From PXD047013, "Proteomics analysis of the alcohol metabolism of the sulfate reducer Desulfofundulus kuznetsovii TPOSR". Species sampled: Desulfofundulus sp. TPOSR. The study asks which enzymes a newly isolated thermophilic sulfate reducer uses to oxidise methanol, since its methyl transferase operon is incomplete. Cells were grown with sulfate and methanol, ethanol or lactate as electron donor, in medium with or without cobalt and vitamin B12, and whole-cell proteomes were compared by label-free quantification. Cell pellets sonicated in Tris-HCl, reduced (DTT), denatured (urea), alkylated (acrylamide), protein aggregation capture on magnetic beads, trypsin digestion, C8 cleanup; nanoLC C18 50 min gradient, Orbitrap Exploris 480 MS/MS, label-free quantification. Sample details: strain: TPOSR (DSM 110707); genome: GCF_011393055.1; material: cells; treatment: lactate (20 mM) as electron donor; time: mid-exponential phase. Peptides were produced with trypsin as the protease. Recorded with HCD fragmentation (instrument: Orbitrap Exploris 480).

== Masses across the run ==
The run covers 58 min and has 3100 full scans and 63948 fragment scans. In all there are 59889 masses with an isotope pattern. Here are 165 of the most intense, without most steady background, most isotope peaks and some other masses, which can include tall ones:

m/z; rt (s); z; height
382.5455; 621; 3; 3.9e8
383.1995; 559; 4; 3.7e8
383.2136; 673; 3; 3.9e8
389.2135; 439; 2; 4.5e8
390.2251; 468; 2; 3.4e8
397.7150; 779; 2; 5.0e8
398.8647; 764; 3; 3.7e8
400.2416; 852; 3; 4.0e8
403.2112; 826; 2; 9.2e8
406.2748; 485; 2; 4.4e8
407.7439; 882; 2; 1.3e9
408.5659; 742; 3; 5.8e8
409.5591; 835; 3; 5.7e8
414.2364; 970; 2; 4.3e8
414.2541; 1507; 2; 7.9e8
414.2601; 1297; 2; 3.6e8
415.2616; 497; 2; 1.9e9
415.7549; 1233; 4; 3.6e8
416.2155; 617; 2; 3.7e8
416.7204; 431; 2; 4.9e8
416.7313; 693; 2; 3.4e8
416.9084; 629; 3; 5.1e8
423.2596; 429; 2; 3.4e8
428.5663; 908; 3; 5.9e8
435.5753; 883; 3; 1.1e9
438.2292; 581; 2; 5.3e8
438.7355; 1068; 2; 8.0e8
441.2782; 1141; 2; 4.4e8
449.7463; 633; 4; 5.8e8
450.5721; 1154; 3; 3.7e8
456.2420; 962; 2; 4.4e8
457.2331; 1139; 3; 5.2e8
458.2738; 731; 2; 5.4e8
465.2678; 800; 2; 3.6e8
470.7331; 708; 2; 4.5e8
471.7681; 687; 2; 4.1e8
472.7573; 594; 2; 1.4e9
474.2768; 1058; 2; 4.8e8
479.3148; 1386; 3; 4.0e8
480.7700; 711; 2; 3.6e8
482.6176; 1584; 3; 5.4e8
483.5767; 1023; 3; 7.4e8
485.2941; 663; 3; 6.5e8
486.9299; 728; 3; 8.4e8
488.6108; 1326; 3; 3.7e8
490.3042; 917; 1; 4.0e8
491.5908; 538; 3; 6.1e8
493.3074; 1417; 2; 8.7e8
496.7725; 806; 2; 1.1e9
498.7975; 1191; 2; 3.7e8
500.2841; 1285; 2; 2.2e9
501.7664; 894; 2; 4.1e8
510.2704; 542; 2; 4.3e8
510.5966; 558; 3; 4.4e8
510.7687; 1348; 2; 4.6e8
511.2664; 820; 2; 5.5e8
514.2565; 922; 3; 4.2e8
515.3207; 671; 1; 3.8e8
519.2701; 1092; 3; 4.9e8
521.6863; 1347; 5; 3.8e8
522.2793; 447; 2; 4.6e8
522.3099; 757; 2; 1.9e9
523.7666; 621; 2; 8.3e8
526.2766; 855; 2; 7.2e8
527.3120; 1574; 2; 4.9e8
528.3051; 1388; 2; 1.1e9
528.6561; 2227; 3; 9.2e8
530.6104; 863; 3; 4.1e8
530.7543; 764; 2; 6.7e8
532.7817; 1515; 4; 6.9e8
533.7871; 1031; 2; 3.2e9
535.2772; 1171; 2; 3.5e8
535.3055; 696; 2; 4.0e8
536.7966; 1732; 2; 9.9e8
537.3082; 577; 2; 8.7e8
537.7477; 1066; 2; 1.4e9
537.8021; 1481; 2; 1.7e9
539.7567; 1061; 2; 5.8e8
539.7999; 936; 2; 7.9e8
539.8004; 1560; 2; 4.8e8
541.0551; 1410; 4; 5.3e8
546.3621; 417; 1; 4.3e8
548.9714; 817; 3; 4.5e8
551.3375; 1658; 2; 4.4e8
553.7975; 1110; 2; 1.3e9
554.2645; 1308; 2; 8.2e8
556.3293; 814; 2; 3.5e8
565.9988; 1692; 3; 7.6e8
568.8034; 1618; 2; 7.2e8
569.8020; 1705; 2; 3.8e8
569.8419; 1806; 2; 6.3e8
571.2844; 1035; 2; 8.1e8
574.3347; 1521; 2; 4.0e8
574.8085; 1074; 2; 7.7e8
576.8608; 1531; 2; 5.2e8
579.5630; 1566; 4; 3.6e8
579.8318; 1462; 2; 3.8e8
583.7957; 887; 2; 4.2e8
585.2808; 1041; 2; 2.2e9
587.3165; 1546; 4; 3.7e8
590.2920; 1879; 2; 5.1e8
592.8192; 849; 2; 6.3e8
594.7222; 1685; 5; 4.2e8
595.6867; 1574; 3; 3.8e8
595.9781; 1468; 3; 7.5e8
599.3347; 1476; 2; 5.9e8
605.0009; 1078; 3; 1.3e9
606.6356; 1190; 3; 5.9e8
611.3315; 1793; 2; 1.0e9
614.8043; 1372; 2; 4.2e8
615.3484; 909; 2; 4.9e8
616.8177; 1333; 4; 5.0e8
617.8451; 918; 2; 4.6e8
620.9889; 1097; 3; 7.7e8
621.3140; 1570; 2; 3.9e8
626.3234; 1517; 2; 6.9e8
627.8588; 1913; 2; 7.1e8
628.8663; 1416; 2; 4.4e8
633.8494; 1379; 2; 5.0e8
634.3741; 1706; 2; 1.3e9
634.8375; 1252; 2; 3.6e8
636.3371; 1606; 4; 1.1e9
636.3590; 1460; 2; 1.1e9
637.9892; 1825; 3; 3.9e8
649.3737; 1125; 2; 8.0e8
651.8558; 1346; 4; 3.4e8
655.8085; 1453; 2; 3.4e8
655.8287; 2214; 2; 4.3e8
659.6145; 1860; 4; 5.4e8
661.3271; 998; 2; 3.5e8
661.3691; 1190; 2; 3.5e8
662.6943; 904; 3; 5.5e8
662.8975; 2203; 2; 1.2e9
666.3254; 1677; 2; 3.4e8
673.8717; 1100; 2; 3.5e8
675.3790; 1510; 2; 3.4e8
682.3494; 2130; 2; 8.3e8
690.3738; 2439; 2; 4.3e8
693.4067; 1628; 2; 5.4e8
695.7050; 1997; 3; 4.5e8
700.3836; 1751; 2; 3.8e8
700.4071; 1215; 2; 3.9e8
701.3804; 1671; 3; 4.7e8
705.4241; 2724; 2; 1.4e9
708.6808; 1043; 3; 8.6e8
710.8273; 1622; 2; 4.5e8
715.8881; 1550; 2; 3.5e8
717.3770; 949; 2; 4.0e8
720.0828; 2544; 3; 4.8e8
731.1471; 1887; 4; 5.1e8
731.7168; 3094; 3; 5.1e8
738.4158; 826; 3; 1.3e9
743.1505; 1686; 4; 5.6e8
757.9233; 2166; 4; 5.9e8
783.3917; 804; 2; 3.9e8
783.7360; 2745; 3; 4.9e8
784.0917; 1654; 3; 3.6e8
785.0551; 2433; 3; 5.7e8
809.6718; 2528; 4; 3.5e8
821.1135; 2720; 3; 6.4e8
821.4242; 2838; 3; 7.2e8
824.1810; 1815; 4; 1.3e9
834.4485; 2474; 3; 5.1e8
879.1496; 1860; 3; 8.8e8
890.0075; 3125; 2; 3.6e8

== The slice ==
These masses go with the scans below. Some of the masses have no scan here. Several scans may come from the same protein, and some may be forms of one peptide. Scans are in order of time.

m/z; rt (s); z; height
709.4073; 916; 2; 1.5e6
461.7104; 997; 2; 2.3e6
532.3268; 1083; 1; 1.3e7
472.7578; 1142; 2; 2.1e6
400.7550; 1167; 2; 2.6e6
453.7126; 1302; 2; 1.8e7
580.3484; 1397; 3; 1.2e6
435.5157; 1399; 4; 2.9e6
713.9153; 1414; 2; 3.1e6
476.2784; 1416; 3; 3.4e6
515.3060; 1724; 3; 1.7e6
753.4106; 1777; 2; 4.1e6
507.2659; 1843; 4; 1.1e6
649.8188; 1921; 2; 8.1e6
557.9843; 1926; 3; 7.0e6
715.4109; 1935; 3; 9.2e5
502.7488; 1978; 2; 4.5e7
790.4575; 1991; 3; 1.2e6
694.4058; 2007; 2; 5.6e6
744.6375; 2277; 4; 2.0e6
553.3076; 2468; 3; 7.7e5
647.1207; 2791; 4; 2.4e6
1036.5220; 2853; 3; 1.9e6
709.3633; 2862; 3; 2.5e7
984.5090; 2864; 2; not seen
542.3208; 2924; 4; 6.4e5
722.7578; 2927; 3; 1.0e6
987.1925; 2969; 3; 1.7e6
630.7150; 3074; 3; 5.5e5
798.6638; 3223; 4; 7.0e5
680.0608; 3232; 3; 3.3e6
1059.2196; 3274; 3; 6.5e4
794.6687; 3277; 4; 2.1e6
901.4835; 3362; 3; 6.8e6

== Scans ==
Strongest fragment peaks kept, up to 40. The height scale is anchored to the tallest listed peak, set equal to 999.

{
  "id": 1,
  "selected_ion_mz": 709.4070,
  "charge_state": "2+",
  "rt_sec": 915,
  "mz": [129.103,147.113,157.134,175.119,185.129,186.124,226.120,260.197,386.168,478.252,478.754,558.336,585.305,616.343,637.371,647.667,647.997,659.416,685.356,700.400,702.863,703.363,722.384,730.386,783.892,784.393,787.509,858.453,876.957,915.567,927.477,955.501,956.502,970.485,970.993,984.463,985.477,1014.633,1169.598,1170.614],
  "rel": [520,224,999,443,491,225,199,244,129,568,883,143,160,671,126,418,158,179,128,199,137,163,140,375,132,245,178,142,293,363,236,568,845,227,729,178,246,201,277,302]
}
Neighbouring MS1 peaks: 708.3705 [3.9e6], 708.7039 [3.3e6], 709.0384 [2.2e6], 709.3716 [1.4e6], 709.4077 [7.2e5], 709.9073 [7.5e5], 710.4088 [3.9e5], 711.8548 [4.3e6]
Peptide: GSGTTVQKVNSVLK - 0.99
From: Signal recognition particle protein (ffh, A0A1M6KU80, Desulfofundulus thermosubterraneus)
Identified fragments:
- y(1), 147.113
- y(2), 260.197
- y(6), 659.416
- y(7), 787.509
- y(8), 915.567
- y(9), 1014.633
- y(10)^2, 558.336
- y(12)^2, 637.371
- b(9), 858.453
- y(1)-H2O, 129.103
- b(5)-H2O, 386.168
- b(10)-NH3, 955.501
- b(10)-NH3^2, 478.252
- prec-H2O^2, 700.400

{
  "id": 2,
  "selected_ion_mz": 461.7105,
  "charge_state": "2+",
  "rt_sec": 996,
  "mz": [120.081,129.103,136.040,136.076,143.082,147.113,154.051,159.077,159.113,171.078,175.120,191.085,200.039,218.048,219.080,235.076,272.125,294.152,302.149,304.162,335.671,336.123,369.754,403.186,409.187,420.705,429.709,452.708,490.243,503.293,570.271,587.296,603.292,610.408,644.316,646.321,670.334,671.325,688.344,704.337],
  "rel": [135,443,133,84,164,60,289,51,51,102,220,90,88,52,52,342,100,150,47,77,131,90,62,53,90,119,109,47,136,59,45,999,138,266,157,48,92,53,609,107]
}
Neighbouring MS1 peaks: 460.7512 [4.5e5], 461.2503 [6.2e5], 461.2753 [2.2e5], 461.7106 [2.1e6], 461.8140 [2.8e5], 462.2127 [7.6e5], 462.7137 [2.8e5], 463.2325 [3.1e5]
Peptide: SM[+15.9949]TPWER - 0.99
From: Signal recognition particle protein (ffh, A0A1M6KU80, Desulfofundulus thermosubterraneus)
Identified fragments:
- y(1), 175.120
- y(2), 304.162
- y(3), 490.243
- y(4), 587.296
- y(4)^2, 294.152
- y(5), 688.344
- b(2), 235.076
- b(3), 336.123
- y(4)-NH3, 570.271
- y(5)-H2O, 670.334
- y(5)-H2O^2, 335.671
- y(6)-H2O^2, 409.187
- b(2)-CH4SO, 171.078
- b(3)-CH4SO, 272.125
- prec-CH4SO^2, 429.709
- prec-H2O^2, 452.708

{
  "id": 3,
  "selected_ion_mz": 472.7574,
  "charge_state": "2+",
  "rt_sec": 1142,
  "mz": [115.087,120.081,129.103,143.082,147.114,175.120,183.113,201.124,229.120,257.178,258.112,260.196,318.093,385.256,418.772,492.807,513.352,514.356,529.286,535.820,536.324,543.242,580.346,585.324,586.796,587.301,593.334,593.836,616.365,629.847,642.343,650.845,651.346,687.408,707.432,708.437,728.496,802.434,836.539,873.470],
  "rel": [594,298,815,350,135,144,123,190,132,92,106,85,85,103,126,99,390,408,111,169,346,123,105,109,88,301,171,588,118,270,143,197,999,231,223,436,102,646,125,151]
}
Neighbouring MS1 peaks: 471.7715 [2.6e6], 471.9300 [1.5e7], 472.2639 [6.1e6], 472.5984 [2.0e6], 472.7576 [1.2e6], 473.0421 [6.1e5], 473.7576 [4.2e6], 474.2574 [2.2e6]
Peptide: AADAENLLK - 0.99
From: Twitching motility protein PilT (SAMN02745219_01719, A0A1M6GFU5, Desulfofundulus thermosubterraneus)
Identified fragments:
- y(1), 147.114
- y(2), 260.196
- y(5), 616.365
- y(6), 687.408
- y(7), 802.434
- y(8), 873.470
- b(2), 143.082
- b(3), 258.112
- y(1)-H2O, 129.103
- a(2), 115.087

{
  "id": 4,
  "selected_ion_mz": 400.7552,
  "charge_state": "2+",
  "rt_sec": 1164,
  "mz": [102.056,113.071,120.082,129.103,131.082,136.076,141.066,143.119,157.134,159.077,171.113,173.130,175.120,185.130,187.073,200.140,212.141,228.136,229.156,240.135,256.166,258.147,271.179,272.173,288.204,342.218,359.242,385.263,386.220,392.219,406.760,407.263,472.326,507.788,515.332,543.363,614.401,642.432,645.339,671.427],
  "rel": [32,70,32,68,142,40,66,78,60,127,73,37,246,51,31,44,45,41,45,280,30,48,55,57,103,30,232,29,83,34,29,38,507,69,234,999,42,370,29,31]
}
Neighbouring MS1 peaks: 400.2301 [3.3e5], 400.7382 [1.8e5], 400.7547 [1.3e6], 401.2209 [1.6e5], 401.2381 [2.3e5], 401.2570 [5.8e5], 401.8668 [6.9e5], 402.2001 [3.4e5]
Peptide: GTVALAIR - 0.99
From: Twitching motility protein PilT (SAMN02745219_01719, A0A1M6GFU5, Desulfofundulus thermosubterraneus)
Identified fragments:
- y(1), 175.120
- y(2), 288.204
- y(3), 359.242
- y(4), 472.326
- y(5), 543.363
- y(6), 642.432
- b(2), 159.077
- b(3), 258.147
- y(2)-NH3, 271.179
- y(3)-NH3, 342.218
- b(2)-H2O, 141.066
- b(3)-H2O, 240.135
- a(2), 131.082
- int. VA-CO, 143.119
- int. AL-CO, 157.134
- int. VA, 171.113
- int. AL, 185.130
- int. ALA, 256.166

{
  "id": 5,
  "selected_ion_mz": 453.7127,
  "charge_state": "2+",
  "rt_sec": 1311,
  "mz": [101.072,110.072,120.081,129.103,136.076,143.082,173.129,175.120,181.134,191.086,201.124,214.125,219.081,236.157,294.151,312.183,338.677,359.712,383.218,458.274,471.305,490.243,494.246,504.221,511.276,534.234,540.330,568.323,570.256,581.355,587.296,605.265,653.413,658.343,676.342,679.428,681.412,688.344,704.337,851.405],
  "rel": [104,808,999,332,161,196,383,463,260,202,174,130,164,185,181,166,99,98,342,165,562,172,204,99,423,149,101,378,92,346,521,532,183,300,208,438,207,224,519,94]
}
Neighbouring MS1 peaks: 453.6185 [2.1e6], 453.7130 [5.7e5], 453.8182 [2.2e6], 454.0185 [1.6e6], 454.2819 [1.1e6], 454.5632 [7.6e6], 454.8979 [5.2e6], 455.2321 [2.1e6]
Relative to scan 2, the neutral mass is about 16.00 Da lighter. Recurring here: that scan's y(1), y(3), y(4), y(4)^2 and y(5). Moved by the same mass: that scan's b(2) to 219.081.
Peptide: SMTPWER - 0.95
From: Signal recognition particle protein (ffh, A0A1M6KU80, Desulfofundulus thermosubterraneus)
Identified fragments:
- y(1), 175.120
- y(3), 490.243
- y(4), 587.296
- y(4)^2, 294.151
- y(5), 688.344
- b(2), 219.081
- a(2), 191.086

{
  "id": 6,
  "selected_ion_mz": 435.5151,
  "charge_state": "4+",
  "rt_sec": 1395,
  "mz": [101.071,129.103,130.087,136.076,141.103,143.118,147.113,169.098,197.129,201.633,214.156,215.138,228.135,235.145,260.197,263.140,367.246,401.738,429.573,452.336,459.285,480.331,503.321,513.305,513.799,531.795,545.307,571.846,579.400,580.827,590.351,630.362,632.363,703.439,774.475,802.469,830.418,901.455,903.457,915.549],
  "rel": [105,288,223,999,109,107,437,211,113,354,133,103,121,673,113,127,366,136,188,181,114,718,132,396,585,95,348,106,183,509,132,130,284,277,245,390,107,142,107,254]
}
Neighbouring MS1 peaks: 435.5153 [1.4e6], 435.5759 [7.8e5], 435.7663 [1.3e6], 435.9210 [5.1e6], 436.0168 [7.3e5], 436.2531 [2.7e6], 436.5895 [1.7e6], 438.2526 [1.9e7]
Peptide: RPLLVAGDVYRPAAIK - 0.90
From: a variant or close relative of Signal recognition particle protein (ffh, A0A1M6KU80, Desulfofundulus thermosubterraneus)
Identified fragments:
- y(1), 147.113
- y(2), 260.197
- y(8)^2, 459.285
- y(10)^2, 545.307
- y(11)^2, 580.827
- y(12)^2, 630.362
- b(3), 367.246
- b(4), 480.331
- b(5), 579.400
- y(1)-H2O, 129.103
- y(1)-NH3, 130.087
- a(4), 452.336
- int. PA-CO, 141.103
- int. PA, 169.098
- int. VAG, 228.135
- Imm-Y, 136.076
Probable second peptide in the scan: YVQLGLEDKIK (3+), giving b(2) 263.140, y(4) 503.321, y(5) 632.363, y(7) 802.469, y(8) 915.549

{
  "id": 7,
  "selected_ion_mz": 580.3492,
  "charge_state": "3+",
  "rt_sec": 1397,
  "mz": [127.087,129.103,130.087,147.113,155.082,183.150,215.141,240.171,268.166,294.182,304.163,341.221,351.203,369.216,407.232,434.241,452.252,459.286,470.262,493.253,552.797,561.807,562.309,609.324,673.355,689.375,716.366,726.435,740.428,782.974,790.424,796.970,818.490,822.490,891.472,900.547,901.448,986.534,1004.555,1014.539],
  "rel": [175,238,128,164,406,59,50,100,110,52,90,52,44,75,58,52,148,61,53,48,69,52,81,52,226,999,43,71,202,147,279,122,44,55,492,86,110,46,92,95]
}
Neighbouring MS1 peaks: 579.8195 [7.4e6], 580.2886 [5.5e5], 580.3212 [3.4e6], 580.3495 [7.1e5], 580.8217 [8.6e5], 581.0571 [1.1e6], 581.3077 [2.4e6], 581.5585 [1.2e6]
Peptide: RPLLVAGDVYRPAAIK - 0.90
From: a variant or close relative of Signal recognition particle protein (ffh, A0A1M6KU80, Desulfofundulus thermosubterraneus)
Identified fragments:
- y(1), 147.113
- y(7), 818.490
- y(8)^2, 459.286
- b(8), 822.490
- b(14)^2, 740.428
- b(15)^2, 796.970
- y(1)-H2O, 129.103
- y(1)-NH3, 130.087
- y(15)-H2O^2, 782.974
Probable second peptide in the scan: GPITTPVGGGFR (2+), giving b(2) 155.082, b(3) 268.166, b(4) 369.216, b(5) 470.262, y(5) 493.253, y(7) 689.375, y(8) 790.424, y(9) 891.472, y(10) 1004.555

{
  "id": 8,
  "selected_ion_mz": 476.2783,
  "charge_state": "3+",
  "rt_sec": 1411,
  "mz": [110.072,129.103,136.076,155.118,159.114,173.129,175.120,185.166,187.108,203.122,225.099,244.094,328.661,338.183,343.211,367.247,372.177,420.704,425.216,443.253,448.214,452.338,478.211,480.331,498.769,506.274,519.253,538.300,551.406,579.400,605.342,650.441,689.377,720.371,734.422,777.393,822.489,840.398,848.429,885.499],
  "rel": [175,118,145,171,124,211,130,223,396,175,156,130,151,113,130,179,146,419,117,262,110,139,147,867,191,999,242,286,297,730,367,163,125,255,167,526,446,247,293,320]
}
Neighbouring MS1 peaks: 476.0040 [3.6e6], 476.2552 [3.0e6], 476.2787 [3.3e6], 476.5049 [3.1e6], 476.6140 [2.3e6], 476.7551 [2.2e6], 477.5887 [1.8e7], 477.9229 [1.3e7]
Against scan 6, this peptide measures about 312.22 Da lighter. The peaks in common include that scan's b(3), b(4) and b(5).
Peptide: RPLLVAGDVYRPA - 0.99
From: a variant or close relative of Signal recognition particle protein (ffh, A0A1M6KU80, Desulfofundulus thermosubterraneus)
Identified fragments:
- y(2), 187.108
- y(3), 343.211
- y(4), 506.274
- y(5), 605.342
- y(6), 720.371
- y(7), 777.393
- y(8), 848.429
- b(3), 367.247
- b(4), 480.331
- b(5), 579.400
- b(6), 650.441
- b(8), 822.489
- b(3)-H2O^2, 175.120
- a(4), 452.338
- a(5), 551.406
- int. AGD, 244.094
- Imm-Y, 136.076

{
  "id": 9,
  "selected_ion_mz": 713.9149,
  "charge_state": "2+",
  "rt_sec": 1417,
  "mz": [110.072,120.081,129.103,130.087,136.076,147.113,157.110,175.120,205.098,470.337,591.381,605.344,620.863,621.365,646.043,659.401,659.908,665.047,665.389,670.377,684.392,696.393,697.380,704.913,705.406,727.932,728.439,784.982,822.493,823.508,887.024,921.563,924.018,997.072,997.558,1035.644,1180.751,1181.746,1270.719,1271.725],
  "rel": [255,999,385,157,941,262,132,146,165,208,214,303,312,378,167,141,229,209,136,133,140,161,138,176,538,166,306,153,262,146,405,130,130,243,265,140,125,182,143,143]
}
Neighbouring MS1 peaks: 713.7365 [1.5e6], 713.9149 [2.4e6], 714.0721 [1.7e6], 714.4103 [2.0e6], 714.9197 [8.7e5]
Peptide: RPLLVAGDVYRPA - 0.65
From: a variant or close relative of Signal recognition particle protein (ffh, A0A1M6KU80, Desulfofundulus thermosubterraneus), if the peptide is right
Identified fragments:
- y(5), 605.344
- y(12), 1270.719
- b(8), 822.493
- b(9), 921.563
- b(11)^2, 620.863
- prec-H2O^2, 704.913
- prec-NH3^2, 705.406
- Imm-Y, 136.076
- b(11)^2+i, 621.365
- y(12)+i, 1271.725

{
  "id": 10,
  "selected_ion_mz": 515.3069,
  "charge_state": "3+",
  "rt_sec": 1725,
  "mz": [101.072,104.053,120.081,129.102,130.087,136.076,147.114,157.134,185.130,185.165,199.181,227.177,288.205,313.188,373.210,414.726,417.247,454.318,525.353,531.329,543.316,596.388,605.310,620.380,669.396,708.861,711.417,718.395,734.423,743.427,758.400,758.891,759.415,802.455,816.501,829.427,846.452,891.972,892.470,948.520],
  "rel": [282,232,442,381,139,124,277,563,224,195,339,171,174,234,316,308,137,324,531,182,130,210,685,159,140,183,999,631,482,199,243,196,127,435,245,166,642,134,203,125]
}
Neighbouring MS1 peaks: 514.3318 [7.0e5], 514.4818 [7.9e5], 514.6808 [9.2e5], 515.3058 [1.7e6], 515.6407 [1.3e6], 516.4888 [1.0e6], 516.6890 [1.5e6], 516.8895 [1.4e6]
Peptide: RALLAADVNFQVVK - 0.99
From: Signal recognition particle protein (ffh, A0A1M6KU80, Desulfofundulus thermosubterraneus)
Identified fragments:
- y(1), 147.114
- y(5), 620.380
- y(6), 734.423
- y(7)^2, 417.247
- y(8), 948.520
- b(4), 454.318
- b(5), 525.353
- b(6), 596.388
- b(7), 711.417
- y(1)-H2O, 129.102
- y(1)-NH3, 130.087
- Imm-Q, 101.072
- Imm-F, 120.081
Probable second peptide in the scan: AIQLGMELR (2+), giving b(2) 185.130, y(2) 288.205, b(3) 313.188, y(5) 605.310, y(6) 718.395, y(7) 846.452

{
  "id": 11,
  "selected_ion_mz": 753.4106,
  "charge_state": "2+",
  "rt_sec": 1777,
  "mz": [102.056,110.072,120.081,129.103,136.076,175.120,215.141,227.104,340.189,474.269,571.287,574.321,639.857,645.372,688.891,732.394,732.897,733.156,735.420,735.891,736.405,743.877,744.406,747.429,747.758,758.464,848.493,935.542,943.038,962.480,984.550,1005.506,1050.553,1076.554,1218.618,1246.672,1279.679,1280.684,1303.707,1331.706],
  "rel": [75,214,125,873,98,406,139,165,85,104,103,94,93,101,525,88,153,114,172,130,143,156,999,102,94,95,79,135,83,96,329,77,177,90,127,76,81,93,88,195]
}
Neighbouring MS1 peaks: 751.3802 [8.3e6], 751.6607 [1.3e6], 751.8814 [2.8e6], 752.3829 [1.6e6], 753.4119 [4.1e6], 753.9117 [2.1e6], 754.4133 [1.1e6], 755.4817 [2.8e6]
Peptide: EIGRDSLSFAAALR - 0.99
From: Twitching motility protein PilT (SAMN02745219_01719, A0A1M6GFU5, Desulfofundulus thermosubterraneus)
Identified fragments:
- y(1), 175.120
- y(7), 735.420
- y(9), 935.542
- y(13)^2, 688.891
- b(5), 571.287
- b(9), 1005.506
- b(10), 1076.554
- b(12), 1218.618
- b(13), 1331.706
- y(12)-NH3, 1246.672
- a(1), 102.056
- a(2), 215.141
- a(13), 1303.707
- prec-H2O^2, 744.406
- Imm-F, 120.081

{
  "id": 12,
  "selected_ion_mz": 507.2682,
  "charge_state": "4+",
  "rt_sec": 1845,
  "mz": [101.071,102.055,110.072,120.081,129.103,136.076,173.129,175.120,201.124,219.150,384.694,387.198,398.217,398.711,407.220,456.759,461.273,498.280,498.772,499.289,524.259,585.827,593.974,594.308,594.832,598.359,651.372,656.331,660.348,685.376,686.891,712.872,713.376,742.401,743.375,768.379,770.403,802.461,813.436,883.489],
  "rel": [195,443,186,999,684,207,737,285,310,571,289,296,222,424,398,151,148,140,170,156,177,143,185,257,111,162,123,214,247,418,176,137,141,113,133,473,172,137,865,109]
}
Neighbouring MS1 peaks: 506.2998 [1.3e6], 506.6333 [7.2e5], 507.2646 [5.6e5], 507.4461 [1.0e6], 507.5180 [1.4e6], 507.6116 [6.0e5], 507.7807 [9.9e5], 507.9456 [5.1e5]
Peptide: FVGVGEKLDALEPFHPDR - 0.90
From: Signal recognition particle protein (ffh, A0A1M6KU80, Desulfofundulus thermosubterraneus)
Identified fragments:
- y(1), 175.120
- y(3), 387.198
- y(4), 524.259
- y(6), 768.379
- y(6)^2, 384.694
- y(16)^3, 593.974
- a(2), 219.150
- Imm-E, 102.055
- Imm-H, 110.072
- Imm-F, 120.081
- y(16)^3+i, 594.308

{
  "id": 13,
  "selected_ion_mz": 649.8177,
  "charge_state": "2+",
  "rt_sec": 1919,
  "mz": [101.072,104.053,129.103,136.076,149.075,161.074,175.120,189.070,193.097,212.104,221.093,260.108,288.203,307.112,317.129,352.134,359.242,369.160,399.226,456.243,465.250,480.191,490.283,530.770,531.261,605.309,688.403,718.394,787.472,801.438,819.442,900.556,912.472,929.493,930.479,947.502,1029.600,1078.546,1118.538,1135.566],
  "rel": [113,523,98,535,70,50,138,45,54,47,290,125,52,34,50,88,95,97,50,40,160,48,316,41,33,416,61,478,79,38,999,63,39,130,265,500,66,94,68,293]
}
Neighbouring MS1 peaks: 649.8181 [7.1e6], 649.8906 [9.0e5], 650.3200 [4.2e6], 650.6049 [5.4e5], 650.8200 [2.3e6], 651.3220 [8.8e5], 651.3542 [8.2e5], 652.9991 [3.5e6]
Peptide: YGMQTLDMALR - 0.99
From: Twitching motility protein PilT (SAMN02745219_01719, A0A1M6GFU5, Desulfofundulus thermosubterraneus)
Identified fragments:
- y(1), 175.120
- y(2), 288.203
- y(3), 359.242
- y(4), 490.283
- y(5), 605.309
- y(6), 718.394
- y(7), 819.442
- y(8), 947.502
- y(9), 1078.546
- y(10), 1135.566
- b(2), 221.093
- b(3), 352.134
- b(4), 480.191
- y(7)-H2O, 801.438
- y(8)-H2O, 929.493
- y(8)-NH3, 930.479
- y(8)-H2O^2, 465.250
- y(9)-H2O^2, 530.770
- y(9)-NH3^2, 531.261
- y(10)-NH3, 1118.538
- a(2), 193.097
- int. GM-CO, 161.074
- int. GM, 189.070
- int. MQ, 260.108
- int. GMQ, 317.129
- Imm-Q, 101.072
- Imm-M, 104.053
- Imm-Y, 136.076
Probable second peptide in the scan: LGVEIVTNAVVGK (2+), giving b(4) 399.226, y(7) 688.403, y(8) 787.472, y(9) 900.556, y(10) 1029.600

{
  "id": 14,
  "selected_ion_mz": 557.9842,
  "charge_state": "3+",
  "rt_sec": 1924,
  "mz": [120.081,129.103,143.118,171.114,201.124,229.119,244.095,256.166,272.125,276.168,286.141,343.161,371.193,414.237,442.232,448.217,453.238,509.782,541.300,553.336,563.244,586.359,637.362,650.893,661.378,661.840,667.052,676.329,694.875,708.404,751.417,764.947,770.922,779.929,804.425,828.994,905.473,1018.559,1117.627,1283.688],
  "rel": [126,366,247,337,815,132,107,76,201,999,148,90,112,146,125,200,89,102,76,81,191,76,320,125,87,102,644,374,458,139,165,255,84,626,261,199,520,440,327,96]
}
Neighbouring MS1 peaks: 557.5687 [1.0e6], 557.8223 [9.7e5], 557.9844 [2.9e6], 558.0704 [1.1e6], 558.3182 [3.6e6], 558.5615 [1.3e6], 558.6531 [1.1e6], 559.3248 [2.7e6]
Peptide: LGLDGVVLTKLDGDTR - 0.99
From: Signal recognition particle protein (ffh, A0A1M6KU80, Desulfofundulus thermosubterraneus)
Identified fragments:
- y(2), 276.168
- y(4), 448.217
- y(5), 563.244
- y(6), 676.329
- y(7), 804.425
- y(8), 905.473
- y(8)^2, 453.238
- y(9), 1018.559
- y(9)^2, 509.782
- y(10), 1117.627
- y(12)^2, 637.362
- y(13)^2, 694.875
- y(14)^2, 751.417
- y(15)^2, 779.929
- b(2), 171.114
- y(15)-H2O^2, 770.922
- a(2), 143.118
- int. LD-CO, 201.124
- int. LD, 229.119
- int. GVV, 256.166
- int. DGV, 272.125
- int. GLD, 286.141
- int. GLDG, 343.161
- int. DGVV, 371.193
- int. KLDG, 414.237

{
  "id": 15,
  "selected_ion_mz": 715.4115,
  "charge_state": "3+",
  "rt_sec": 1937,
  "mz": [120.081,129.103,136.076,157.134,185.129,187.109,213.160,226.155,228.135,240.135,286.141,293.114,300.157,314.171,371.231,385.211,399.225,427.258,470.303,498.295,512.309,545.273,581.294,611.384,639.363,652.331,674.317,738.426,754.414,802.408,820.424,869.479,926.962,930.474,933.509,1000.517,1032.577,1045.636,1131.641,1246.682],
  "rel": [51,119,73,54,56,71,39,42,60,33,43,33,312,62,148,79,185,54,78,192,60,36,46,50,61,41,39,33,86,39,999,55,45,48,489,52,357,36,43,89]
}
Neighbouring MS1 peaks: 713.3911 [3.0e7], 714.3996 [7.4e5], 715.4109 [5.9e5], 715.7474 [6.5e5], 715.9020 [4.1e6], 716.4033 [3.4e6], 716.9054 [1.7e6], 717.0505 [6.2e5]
Peptide: none found

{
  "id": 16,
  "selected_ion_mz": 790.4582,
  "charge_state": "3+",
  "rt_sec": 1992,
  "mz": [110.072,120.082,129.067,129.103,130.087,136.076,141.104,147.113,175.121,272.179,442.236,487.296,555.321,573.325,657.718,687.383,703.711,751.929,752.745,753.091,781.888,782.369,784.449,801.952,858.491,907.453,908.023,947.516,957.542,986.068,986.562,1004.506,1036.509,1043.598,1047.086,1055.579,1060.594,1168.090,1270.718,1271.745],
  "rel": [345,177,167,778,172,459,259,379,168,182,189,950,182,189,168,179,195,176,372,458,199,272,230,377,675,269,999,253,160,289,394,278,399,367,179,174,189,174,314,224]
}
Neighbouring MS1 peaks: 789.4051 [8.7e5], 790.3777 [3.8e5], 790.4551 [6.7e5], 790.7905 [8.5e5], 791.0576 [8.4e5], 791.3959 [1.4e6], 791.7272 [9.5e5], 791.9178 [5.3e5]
Against scan 14, this peptide measures about 697.42 Da heavier. Moved by the same mass, divided by the ion's charge: that scan's y(8)^2 to 801.952 (y(16)^2 here), y(9)^2 to 858.491 (y(17)^2 here), y(12)^2 to 986.068 (y(20)^2 here), y(13)^2 to 1043.598 (y(21)^2 here).
Peptide: LGLDGVVLTKLDGDTRGGAALSIK - 0.90
From: Signal recognition particle protein (ffh, A0A1M6KU80, Desulfofundulus thermosubterraneus)
Identified fragments:
- y(1), 147.113
- y(10)^2, 487.296
- y(12)^2, 573.325
- y(14)^2, 687.383
- y(16)^2, 801.952
- y(17)^2, 858.491
- y(18)^2, 908.023
- y(19)^2, 957.542
- y(20)^2, 986.068
- y(21)^2, 1043.598
- b(6), 555.321
- b(22)^2, 1055.579
- y(1)-H2O, 129.103
- y(1)-NH3, 130.087
- b(22)-NH3^2, 1047.086
- prec-H2O^3, 784.449
- int. GA, 129.067
- y(20)^2+i, 986.562

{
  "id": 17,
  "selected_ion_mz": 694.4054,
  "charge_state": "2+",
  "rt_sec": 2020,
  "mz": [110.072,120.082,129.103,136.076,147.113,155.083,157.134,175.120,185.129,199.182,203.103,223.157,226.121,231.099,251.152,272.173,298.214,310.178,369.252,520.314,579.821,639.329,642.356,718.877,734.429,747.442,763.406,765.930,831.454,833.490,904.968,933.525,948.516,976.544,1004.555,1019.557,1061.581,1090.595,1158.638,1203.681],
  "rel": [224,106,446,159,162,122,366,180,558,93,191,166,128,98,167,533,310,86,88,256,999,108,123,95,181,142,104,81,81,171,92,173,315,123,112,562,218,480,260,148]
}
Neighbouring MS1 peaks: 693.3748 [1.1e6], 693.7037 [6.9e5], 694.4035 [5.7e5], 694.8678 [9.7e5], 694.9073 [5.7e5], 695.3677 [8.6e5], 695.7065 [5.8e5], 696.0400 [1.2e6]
Relative to scan 10, this peptide measures about 156.10 Da lighter. Shared peaks include that scan's y(1), y(6) and y(8). Moved by the same mass: that scan's b(4) to 298.214 (b(3) here), b(5) to 369.252 (b(4) here).
Peptide: ALLAADVNFQVVK - 0.99
From: Signal recognition particle protein (ffh, A0A1M6KU80, Desulfofundulus thermosubterraneus)
Identified fragments:
- y(1), 147.113
- y(6), 734.429
- y(7), 833.490
- y(8), 948.516
- y(9), 1019.557
- y(10), 1090.595
- y(11), 1203.681
- b(2), 185.129
- b(3), 298.214
- b(4), 369.252
- y(1)-H2O, 129.103
- a(2), 157.134
- Imm-F, 120.082
Probable second peptide in the scan: TEPGAWNLPLYK (2+), giving b(2) 231.099, y(2) 310.178, y(4) 520.314, y(6) 747.442, y(7) 933.525, y(8) 1004.555, y(9) 1061.581, y(10) 1158.638

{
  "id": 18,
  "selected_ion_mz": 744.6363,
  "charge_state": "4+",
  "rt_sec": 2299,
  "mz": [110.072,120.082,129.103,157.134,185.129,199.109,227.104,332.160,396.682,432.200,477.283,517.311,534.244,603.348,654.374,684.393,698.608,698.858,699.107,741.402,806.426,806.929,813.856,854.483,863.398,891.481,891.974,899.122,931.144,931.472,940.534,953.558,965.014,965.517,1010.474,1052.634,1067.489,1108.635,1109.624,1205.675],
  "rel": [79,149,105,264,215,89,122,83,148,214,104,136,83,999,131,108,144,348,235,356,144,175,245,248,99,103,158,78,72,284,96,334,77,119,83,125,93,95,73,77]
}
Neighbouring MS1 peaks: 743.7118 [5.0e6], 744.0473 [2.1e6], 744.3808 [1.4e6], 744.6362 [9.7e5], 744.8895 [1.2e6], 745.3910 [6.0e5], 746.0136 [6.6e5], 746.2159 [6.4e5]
Peptide: unassigned

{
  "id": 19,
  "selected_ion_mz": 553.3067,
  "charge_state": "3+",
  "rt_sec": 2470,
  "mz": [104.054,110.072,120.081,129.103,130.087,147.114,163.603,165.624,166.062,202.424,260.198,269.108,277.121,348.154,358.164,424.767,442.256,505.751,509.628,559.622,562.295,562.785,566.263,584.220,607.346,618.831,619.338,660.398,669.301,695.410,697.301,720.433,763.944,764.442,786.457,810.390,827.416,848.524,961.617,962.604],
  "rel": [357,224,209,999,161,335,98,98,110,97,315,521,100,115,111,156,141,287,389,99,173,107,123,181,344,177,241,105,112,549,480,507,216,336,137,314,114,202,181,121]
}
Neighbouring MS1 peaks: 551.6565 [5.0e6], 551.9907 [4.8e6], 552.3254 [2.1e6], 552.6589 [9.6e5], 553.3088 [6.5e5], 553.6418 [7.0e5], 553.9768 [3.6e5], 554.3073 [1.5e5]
Peptide: MHADELLKLAFELK - 0.99
From: Twitching motility protein PilT (SAMN02745219_01719, A0A1M6GFU5, Desulfofundulus thermosubterraneus)
Identified fragments:
- y(1), 147.114
- y(2), 260.198
- y(5), 607.346
- y(6), 720.433
- y(7), 848.524
- y(7)^2, 424.767
- y(8), 961.617
- y(12)^2, 695.410
- y(13)^2, 763.944
- y(13)^3, 509.628
- b(2), 269.108
- b(5), 584.220
- b(6), 697.301
- b(7), 810.390
- y(1)-H2O, 129.103
- y(1)-NH3, 130.087
- int. FE, 277.121
- int. DEL, 358.164
- Imm-M, 104.054
- Imm-H, 110.072
- Imm-F, 120.081
- y(13)^2+i, 764.442

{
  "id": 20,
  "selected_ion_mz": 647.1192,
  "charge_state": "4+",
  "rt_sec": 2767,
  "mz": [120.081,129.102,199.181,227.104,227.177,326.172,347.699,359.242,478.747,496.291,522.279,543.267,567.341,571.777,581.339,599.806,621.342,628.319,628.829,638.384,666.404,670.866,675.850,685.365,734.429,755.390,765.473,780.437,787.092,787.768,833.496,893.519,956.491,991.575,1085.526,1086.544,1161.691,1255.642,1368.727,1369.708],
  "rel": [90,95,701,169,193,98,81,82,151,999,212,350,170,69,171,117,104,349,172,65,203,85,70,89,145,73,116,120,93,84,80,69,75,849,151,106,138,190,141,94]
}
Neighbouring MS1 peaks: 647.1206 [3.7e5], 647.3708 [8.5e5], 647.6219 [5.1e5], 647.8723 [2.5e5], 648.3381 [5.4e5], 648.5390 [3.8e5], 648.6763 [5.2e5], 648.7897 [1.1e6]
Peptide: LIPERIPTFDELGLPEVVAHLAR - 0.90
From: Twitching motility protein PilT (SAMN02745219_01719, A0A1M6GFU5, Desulfofundulus thermosubterraneus)
Identified fragments:
- y(3), 359.242
- y(4), 496.291
- y(5), 567.341
- y(6), 666.404
- y(7), 765.473
- y(9), 991.575
- y(11), 1161.691
- y(11)^2, 581.339
- y(21)^3, 787.092
- b(2), 227.177
- a(2), 199.181
- int. PE, 227.104
- int. PEV, 326.172
- Imm-F, 120.081

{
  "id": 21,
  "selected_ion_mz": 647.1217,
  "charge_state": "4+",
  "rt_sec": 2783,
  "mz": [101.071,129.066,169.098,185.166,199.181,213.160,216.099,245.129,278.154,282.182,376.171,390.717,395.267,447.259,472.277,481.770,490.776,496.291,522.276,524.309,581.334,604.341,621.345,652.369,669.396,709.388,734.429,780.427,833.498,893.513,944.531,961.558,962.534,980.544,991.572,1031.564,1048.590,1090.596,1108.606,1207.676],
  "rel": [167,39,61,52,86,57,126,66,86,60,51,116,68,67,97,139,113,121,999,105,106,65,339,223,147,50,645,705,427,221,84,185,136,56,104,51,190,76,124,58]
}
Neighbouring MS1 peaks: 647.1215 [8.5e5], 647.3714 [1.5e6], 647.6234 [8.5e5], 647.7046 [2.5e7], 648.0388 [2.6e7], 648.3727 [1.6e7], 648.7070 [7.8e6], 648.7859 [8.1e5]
Same precursor as scan 20 and at about the same time. The peaks in common include that scan's y(4), y(9) and y(11)^2.
Peptide: LIPERIPTFDELGLPEVVAHLAR - 0.55
From: Twitching motility protein PilT (SAMN02745219_01719, A0A1M6GFU5, Desulfofundulus thermosubterraneus), if the peptide is right
Identified fragments:
- y(4), 496.291
- y(9), 991.572
- y(11)^2, 581.334
- y(18)-NH3^2, 980.544
- a(2), 199.181
Probable second peptide in the scan: APILEGAQIAQVIVPFM[+15.9949]K (3+), giving b(2) 169.098, b(3) 282.182, b(4) 395.267, b(5) 524.309, b(7) 652.369, b(8) 780.427, b(9) 893.513, y(9) 1048.590

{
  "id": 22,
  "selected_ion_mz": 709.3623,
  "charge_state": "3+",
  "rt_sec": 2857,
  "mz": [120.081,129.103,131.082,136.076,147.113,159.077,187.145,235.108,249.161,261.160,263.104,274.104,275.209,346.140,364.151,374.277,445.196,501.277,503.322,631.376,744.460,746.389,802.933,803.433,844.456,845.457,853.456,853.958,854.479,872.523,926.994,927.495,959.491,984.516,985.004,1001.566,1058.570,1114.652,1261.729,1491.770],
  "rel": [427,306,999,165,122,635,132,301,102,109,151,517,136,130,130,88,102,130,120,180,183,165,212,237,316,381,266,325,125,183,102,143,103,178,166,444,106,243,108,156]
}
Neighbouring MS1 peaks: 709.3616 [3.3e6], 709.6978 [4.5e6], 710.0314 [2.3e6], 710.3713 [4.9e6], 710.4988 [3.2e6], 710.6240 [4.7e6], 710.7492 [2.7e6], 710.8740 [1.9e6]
Peptide: SADFTLDDFLEQLQEVKK - 0.99
From: Signal recognition particle protein (ffh, A0A1M6KU80, Desulfofundulus thermosubterraneus)
Identified fragments:
- y(1), 147.113
- y(2), 275.209
- y(3), 374.277
- y(4), 503.322
- y(5), 631.376
- y(6), 744.460
- y(7), 872.523
- y(8), 1001.566
- y(9), 1114.652
- y(10), 1261.729
- y(12), 1491.770
- y(12)^2, 746.389
- y(13)^2, 802.933
- y(14)^2, 853.456
- y(15)^2, 926.994
- y(16)^2, 984.516
- b(2), 159.077
- b(3), 274.104
- y(1)-H2O, 129.103
- y(14)-H2O^2, 844.456
- a(2), 131.082
- int. DF-CO, 235.108
- int. FL, 261.160
- int. DF, 263.104
- int. DFT-H2O, 346.140
- int. DFT, 364.151
- int. TLDD, 445.196
- Imm-F, 120.081
- y(13)^2+i, 803.433
- y(14)^2+i, 853.958
- y(15)^2+i, 927.495

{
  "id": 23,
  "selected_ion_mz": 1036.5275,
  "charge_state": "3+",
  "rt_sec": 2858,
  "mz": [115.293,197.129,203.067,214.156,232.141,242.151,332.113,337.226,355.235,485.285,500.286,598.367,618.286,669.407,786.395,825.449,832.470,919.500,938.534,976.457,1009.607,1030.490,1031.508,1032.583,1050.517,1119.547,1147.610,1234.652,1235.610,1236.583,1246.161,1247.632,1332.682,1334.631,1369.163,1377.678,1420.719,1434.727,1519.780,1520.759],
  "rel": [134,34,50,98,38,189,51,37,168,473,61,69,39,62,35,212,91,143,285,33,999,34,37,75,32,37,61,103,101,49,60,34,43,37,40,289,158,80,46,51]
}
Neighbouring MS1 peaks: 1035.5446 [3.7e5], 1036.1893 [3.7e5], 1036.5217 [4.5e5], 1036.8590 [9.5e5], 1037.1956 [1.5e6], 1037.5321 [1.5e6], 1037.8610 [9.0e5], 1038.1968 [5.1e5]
Peptide: [-17.0265]-QLIPGDRFQQFM[+15.9949]QVGESDLSYAIPGVGR - 0.90
From: Twitching motility protein PilT (SAMN02745219_01719, A0A1M6GFU5, Desulfofundulus thermosubterraneus)
Identified fragments:
- y(2), 232.141
- y(5), 485.285
- y(6), 598.367
- y(7), 669.407
- y(8), 832.470
- y(9), 919.500
- y(10), 1032.583
- y(11), 1147.610
- y(12), 1234.652
- y(14), 1420.719
- y(15), 1519.780
- a(2), 197.129
- int. ESD, 332.113

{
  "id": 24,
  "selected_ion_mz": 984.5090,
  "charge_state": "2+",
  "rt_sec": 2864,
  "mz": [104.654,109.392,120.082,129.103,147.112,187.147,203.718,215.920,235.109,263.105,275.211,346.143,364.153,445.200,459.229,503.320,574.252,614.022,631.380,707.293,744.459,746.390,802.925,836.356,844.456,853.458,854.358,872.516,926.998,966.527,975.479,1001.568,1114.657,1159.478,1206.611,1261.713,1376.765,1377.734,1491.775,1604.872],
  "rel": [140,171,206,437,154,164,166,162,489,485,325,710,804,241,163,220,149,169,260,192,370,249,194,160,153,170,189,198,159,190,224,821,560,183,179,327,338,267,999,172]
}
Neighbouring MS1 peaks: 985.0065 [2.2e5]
Against scan 22, the neutral mass is about 158.06 Da lighter. Recurring here: that scan's y(8), y(9), y(10), y(12), y(12)^2, y(13)^2, y(14)^2 and y(15)^2.
Peptide: DFTLDDFLEQLQEVKK - 0.99
From: Signal recognition particle protein (ffh, A0A1M6KU80, Desulfofundulus thermosubterraneus)
Identified fragments:
- y(1), 147.112
- y(2), 275.211
- y(4), 503.320
- y(5), 631.380
- y(6), 744.459
- y(7), 872.516
- y(8), 1001.568
- y(9), 1114.657
- y(10), 1261.713
- y(11), 1376.765
- y(12), 1491.775
- y(12)^2, 746.390
- y(13), 1604.872
- y(13)^2, 802.925
- y(14)^2, 853.458
- y(15)^2, 926.998
- b(2), 263.105
- b(3), 364.153
- b(6), 707.293
- b(7), 854.358
- y(1)-H2O, 129.103
- y(14)-H2O^2, 844.456
- b(3)-H2O, 346.143
- b(4)-H2O, 459.229
- b(5)-H2O, 574.252
- b(7)-H2O, 836.356
- a(2), 235.109
- prec-H2O^2, 975.479
- Imm-F, 120.082

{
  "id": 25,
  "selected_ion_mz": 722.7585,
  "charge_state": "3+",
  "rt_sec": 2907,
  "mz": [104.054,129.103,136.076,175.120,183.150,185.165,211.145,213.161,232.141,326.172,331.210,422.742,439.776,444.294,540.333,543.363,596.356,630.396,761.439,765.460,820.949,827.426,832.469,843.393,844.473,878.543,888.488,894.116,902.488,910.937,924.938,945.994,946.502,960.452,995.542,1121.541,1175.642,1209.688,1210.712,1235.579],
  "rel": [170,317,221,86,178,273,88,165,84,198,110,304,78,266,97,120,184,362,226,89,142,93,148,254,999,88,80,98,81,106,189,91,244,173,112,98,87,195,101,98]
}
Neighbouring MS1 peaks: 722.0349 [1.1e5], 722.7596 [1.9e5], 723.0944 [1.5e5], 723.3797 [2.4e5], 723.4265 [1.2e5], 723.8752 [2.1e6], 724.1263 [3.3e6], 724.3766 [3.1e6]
Peptide: KLGPIQQIISMIPGLGNMKK - 0.90
From: Signal recognition particle protein (ffh, A0A1M6KU80, Desulfofundulus thermosubterraneus)
Identified fragments:
- y(8), 844.473
- y(8)^2, 422.742
- y(11), 1175.642
- b(7), 765.460
- b(8), 878.543
- b(8)^2, 439.776
- b(11), 1209.688
- y(1)-H2O, 129.103
- y(15)-NH3^2, 820.949
- b(11)-H2O^2, 596.356
- Imm-M, 104.054

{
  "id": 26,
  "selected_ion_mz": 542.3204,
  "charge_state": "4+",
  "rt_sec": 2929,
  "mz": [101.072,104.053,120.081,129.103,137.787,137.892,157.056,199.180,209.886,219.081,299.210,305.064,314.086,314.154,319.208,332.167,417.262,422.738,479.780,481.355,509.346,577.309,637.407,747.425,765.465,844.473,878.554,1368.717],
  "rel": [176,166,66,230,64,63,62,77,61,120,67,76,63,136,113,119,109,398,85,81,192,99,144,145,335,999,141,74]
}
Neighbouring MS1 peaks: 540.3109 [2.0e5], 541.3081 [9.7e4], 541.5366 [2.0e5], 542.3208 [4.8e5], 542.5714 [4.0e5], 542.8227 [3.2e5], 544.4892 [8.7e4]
The same neutral mass as scan 25, at another charge and at about the same time. Shared peaks include scan 25's b(7), b(8), y(8) and y(8)^2.
Peptide: KLGPIQQIISMIPGLGNMKK - 0.90
From: Signal recognition particle protein (ffh, A0A1M6KU80, Desulfofundulus thermosubterraneus)
Identified fragments:
- y(5), 577.309
- y(7), 747.425
- y(8), 844.473
- y(8)^2, 422.738
- b(3), 299.210
- b(5), 509.346
- b(6), 637.407
- b(6)^2, 319.208
- b(7), 765.465
- b(8), 878.554
- y(1)-H2O, 129.103
- a(5), 481.355
- int. SM, 219.081
- int. ISM-H2O, 314.154
- int. ISM, 332.167
- Imm-Q, 101.072
- Imm-M, 104.053

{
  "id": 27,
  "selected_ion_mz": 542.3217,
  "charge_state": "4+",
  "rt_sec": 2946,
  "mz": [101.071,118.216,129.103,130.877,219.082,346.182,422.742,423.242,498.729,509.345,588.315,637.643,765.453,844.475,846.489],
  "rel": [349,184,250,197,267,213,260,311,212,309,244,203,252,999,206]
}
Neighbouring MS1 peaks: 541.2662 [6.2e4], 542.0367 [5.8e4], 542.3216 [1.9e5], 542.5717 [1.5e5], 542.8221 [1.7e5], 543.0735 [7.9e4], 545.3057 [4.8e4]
The same neutral mass as scan 25, in a different charge state. Recurring here: scan 25's b(7), y(8) and y(8)^2.
Peptide: KLGPIQQIISMIPGLGNMKK - 0.60
From: Signal recognition particle protein (ffh, A0A1M6KU80, Desulfofundulus thermosubterraneus), if the peptide is right
Identified fragments:
- y(8), 844.475
- y(8)^2, 422.742
- y(11)^2, 588.315
- b(5), 509.345
- b(7), 765.453
- y(1)-H2O, 129.103
- int. SM, 219.082
- Imm-Q, 101.071

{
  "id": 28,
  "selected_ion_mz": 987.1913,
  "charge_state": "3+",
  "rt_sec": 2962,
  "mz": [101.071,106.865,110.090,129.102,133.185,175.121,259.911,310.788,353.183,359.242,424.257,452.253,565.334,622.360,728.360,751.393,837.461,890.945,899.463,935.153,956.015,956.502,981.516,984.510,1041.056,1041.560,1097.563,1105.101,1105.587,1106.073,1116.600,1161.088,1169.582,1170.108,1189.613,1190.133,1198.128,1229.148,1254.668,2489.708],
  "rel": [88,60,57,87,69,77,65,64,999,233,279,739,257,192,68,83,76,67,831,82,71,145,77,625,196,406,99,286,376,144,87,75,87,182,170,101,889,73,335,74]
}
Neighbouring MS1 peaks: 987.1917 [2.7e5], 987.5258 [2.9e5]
Peptide: [-17.0265]-QLQVLGEQLGIPVFSMGDRHTPVDIAR - 0.90
From: Signal recognition particle protein (ffh, A0A1M6KU80, Desulfofundulus thermosubterraneus)
Identified fragments:
- y(1), 175.121
- y(3), 359.242
- y(16)^2, 899.463
- y(17)^2, 956.015
- y(18)^2, 984.510
- y(19)^2, 1041.056
- y(20)^2, 1105.101
- y(21)^2, 1169.582
- y(22)^2, 1198.128
- y(23)^2, 1254.668
- b(3), 353.183
- b(4), 452.253
- b(5), 565.334
- b(6), 622.360
- b(7), 751.393
- y(16)-NH3^2, 890.945
- y(21)-NH3^2, 1161.088
- y(22)-NH3^2, 1189.613
- a(4), 424.257
- prec-NH3^3, 981.516
- Imm-Q, 101.071
- y(19)^2+i, 1041.560

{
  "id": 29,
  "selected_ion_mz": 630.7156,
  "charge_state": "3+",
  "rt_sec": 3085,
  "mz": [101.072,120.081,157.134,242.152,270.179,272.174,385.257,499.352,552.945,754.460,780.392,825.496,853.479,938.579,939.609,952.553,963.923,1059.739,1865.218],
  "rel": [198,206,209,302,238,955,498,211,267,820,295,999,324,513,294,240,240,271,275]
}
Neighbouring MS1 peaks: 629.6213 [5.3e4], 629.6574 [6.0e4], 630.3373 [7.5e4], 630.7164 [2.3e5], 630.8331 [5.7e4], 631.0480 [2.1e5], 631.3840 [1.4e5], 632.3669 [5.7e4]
Peptide: LQLAGALEGVIAQQLLPR - 0.90
From: Twitching motility protein PilT (SAMN02745219_01719, A0A1M6GFU5, Desulfofundulus thermosubterraneus)
Identified fragments:
- y(2), 272.174
- y(3), 385.257
- y(6), 754.460
- y(7), 825.496
- y(8), 938.579
- b(2), 242.152
- b(9), 853.479
- b(10), 952.553
- Imm-Q, 101.072

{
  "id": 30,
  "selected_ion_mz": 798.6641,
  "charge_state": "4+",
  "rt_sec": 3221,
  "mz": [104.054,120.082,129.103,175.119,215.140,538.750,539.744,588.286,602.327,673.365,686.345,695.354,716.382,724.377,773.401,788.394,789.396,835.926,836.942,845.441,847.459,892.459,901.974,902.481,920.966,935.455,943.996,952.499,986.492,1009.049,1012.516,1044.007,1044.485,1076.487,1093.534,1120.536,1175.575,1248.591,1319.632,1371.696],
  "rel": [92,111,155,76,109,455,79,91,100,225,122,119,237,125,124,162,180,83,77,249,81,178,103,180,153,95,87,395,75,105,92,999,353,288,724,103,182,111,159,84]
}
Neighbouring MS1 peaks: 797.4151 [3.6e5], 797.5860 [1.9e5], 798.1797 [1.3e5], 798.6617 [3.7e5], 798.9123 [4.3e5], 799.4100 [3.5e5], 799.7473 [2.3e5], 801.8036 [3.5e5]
Peptide: M[+15.9949]ADRILGMGDVLTLIEKAQANFDAEQVAR - 0.99
From: Signal recognition particle protein (ffh, A0A1M6KU80, Desulfofundulus thermosubterraneus)
Identified fragments:
- y(1), 175.119
- y(5), 602.327
- y(6), 673.365
- y(7), 788.394
- y(8), 935.455
- y(10), 1120.536
- y(11), 1248.591
- y(12), 1319.632
- y(13)^2, 724.377
- y(15)^2, 845.441
- y(16)^2, 901.974
- y(17)^2, 952.499
- y(18)^2, 1009.049
- b(6), 716.382
- b(7), 773.401
- b(10), 1076.487
- b(10)^2, 538.750
- b(11), 1175.575
- b(11)^2, 588.286
- b(13)^2, 695.354
- y(17)-NH3^2, 943.996
- b(13)-H2O, 1371.696
- b(13)-H2O^2, 686.345
- int. LT, 215.140
- Imm-M, 104.054
- Imm-F, 120.082
- y(16)^2+i, 902.481

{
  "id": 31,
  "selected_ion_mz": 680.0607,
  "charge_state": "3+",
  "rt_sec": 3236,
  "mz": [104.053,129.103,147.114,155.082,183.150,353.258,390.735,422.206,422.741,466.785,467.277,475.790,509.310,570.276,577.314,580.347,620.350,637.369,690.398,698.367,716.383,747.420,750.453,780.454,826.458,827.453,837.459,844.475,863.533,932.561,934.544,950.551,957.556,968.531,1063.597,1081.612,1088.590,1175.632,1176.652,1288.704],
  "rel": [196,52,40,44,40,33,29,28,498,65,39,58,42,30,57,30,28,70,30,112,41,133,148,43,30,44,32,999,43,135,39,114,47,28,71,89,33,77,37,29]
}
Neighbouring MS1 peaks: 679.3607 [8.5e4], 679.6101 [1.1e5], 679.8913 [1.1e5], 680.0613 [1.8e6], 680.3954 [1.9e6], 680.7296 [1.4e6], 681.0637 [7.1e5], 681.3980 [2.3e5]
Compared with scan 26, the neutral mass is about 128.09 Da lighter. Recurring here: scan 26's y(5), y(7), y(8) and y(8)^2. Shifted by that mass: that scan's b(6) to 509.310 (b(5) here), b(7) to 637.369 (b(6) here), b(8) to 750.453 (b(7) here).
Peptide: LGPIQQIISMIPGLGNMKK - 0.99
From: Signal recognition particle protein (ffh, A0A1M6KU80, Desulfofundulus thermosubterraneus)
Identified fragments:
- y(1), 147.114
- y(5), 577.314
- y(6), 690.398
- y(7), 747.420
- y(8), 844.475
- y(8)^2, 422.741
- y(9), 957.556
- y(10), 1088.590
- y(11), 1175.632
- y(12), 1288.704
- b(5), 509.310
- b(6), 637.369
- b(7), 750.453
- b(8), 863.533
- b(10), 1081.612
- y(1)-H2O, 129.103
- y(8)-NH3, 827.453
- b(9)-H2O, 932.561
- b(10)-H2O, 1063.597
- int. GP, 155.082
- int. PGLGNM, 570.276
- int. PIQQI, 580.347
- Imm-M, 104.053

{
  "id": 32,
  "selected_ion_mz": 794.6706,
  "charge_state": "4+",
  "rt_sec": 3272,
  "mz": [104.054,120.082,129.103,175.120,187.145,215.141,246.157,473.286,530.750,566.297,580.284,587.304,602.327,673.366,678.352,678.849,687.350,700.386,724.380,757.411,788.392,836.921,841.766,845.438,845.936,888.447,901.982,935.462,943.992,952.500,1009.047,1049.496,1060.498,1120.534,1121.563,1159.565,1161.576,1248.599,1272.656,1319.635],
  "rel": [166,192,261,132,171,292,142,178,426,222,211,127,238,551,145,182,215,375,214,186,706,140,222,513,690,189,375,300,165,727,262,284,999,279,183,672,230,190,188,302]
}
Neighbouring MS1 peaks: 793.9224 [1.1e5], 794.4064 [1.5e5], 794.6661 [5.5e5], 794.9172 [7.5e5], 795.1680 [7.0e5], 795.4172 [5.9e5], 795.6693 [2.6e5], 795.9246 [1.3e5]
Against scan 30, the neutral mass is about 15.97 Da lighter. The peaks in common include that scan's y(10), y(11), y(12), y(13)^2, y(15)^2, y(16)^2, y(17)^2 and y(18)^2. Shifted by that mass, divided by the ion's charge: scan 30's b(7) to 757.411, b(10) to 1060.498, b(10)^2 to 530.750.
Peptide: MADRILGMGDVLTLIEKAQANFDAEQVAR - 0.90
From: Signal recognition particle protein (ffh, A0A1M6KU80, Desulfofundulus thermosubterraneus)
Identified fragments:
- y(1), 175.120
- y(2), 246.157
- y(4), 473.286
- y(5), 602.327
- y(6), 673.366
- y(7), 788.392
- y(8), 935.462
- y(9), 1049.496
- y(10), 1120.534
- y(11), 1248.599
- y(12), 1319.635
- y(13)^2, 724.380
- y(15)^2, 845.438
- y(16)^2, 901.982
- y(17)^2, 952.500
- y(18)^2, 1009.047
- b(5), 587.304
- b(6), 700.386
- b(7), 757.411
- b(8), 888.447
- b(10), 1060.498
- b(10)^2, 530.750
- b(11), 1159.565
- b(11)^2, 580.284
- b(12), 1272.656
- b(13)^2, 687.350
- y(15)-NH3^2, 836.921
- y(17)-NH3^2, 943.992
- b(13)-H2O^2, 678.352
- b(13)-NH3^2, 678.849
- int. LT-CO, 187.145
- int. LT, 215.141
- Imm-M, 104.054
- Imm-F, 120.082
- y(15)^2+i, 845.936

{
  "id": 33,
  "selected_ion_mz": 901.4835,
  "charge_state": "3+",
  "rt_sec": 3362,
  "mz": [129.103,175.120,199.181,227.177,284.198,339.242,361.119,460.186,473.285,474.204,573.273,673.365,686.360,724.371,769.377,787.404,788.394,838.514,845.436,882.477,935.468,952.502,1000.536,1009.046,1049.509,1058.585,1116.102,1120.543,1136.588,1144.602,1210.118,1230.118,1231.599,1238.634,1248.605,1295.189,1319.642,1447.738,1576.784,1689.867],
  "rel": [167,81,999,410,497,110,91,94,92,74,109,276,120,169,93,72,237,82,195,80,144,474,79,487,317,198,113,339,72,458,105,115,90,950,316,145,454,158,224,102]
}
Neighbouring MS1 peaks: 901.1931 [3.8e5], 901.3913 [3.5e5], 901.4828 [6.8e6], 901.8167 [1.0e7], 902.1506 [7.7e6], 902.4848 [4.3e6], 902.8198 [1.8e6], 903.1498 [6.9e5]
Relative to scan 32, the neutral mass is about 473.22 Da lighter. Shared peaks include scan 32's y(9), y(10), y(11), y(12), y(13)^2, y(15)^2, y(17)^2 and y(18)^2.
Peptide: ILGMGDVLTLIEKAQANFDAEQVAR - 0.99
From: Signal recognition particle protein (ffh, A0A1M6KU80, Desulfofundulus thermosubterraneus)
Identified fragments:
- y(1), 175.120
- y(4), 473.285
- y(6), 673.365
- y(7), 788.394
- y(8), 935.468
- y(9), 1049.509
- y(10), 1120.543
- y(11), 1248.605
- y(12), 1319.642
- y(13), 1447.738
- y(13)^2, 724.371
- y(14), 1576.784
- y(15), 1689.867
- y(15)^2, 845.436
- y(17)^2, 952.502
- y(18)^2, 1009.046
- y(19)^2, 1058.585
- y(20)^2, 1116.102
- y(21)^2, 1144.602
- y(22)^2, 1210.118
- y(23)^2, 1238.634
- y(24)^2, 1295.189
- b(2), 227.177
- b(3), 284.198
- b(7), 686.360
- y(18)-NH3^2, 1000.536
- y(23)-NH3^2, 1230.118
- b(9)-H2O, 882.477
- a(2), 199.181
- int. GMGD, 361.119

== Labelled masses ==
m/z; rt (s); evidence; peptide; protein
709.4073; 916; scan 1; GSGTTVQKVNSVLK; ffh
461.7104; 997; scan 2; SM[+15.9949]TPWER; ffh
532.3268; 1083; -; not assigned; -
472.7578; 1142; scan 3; AADAENLLK; Twitching motility protein PilT (A0A1M6GFU5)
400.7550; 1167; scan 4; GTVALAIR; Twitching motility protein PilT (A0A1M6GFU5)
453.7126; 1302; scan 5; SMTPWER; ffh
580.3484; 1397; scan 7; RPLLVAGDVYRPAAIK; a variant or close relative of ffh
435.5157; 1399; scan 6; RPLLVAGDVYRPAAIK; a variant or close relative of ffh
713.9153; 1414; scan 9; RPLLVAGDVYRPA (uncertain); a variant or close relative of ffh, if the peptide is right
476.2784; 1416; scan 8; RPLLVAGDVYRPA; a variant or close relative of ffh
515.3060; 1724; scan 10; RALLAADVNFQVVK; ffh
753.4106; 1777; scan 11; EIGRDSLSFAAALR; Twitching motility protein PilT (A0A1M6GFU5)
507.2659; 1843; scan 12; FVGVGEKLDALEPFHPDR; ffh
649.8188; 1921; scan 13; YGMQTLDMALR; Twitching motility protein PilT (A0A1M6GFU5)
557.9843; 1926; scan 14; LGLDGVVLTKLDGDTR; ffh
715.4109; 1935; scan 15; not assigned; -
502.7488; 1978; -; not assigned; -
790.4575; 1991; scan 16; LGLDGVVLTKLDGDTRGGAALSIK; ffh
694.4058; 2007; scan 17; ALLAADVNFQVVK; ffh
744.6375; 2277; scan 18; not assigned; -
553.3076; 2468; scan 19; MHADELLKLAFELK; Twitching motility protein PilT (A0A1M6GFU5)
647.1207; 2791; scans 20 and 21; LIPERIPTFDELGLPEVVAHLAR; Twitching motility protein PilT (A0A1M6GFU5)
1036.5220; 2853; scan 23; [-17.0265]-QLIPGDRFQQFM[+15.9949]QVGESDLSYAIPGVGR; Twitching motility protein PilT (A0A1M6GFU5)
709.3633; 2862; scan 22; SADFTLDDFLEQLQEVKK; ffh
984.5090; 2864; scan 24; DFTLDDFLEQLQEVKK; ffh
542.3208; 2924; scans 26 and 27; KLGPIQQIISMIPGLGNMKK; ffh
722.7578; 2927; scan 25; KLGPIQQIISMIPGLGNMKK; ffh
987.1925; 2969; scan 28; [-17.0265]-QLQVLGEQLGIPVFSMGDRHTPVDIAR; ffh
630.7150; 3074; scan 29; LQLAGALEGVIAQQLLPR; Twitching motility protein PilT (A0A1M6GFU5)
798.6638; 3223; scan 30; M[+15.9949]ADRILGMGDVLTLIEKAQANFDAEQVAR; ffh
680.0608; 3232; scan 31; LGPIQQIISMIPGLGNMKK; ffh
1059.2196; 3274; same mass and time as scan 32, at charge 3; MADRILGMGDVLTLIEKAQANFDAEQVAR; ffh
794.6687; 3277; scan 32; MADRILGMGDVLTLIEKAQANFDAEQVAR; ffh
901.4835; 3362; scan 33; ILGMGDVLTLIEKAQANFDAEQVAR; ffh

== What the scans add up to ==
- Scans 1, 2, 5, 6, 7, 8, 10, 12, 14, 16, 17, 22, 24, 25, 26, 28, 30, 31, 32 and 33: 16 peptides of Signal recognition particle protein (ffh, A0A1M6KU80, Desulfofundulus thermosubterraneus) or of its close relatives. Scans 9 and 27 may belong here too.
- Scans 3, 4, 11, 13, 19, 20, 23 and 29: 8 peptides of Twitching motility protein PilT (SAMN02745219_01719, A0A1M6GFU5, Desulfofundulus thermosubterraneus). These scans cover residues 1-14, 65-92, 102-132, 189-202, 266-283, 324-334 and 351-359 of its 361 residues. Scan 21 may belong here too.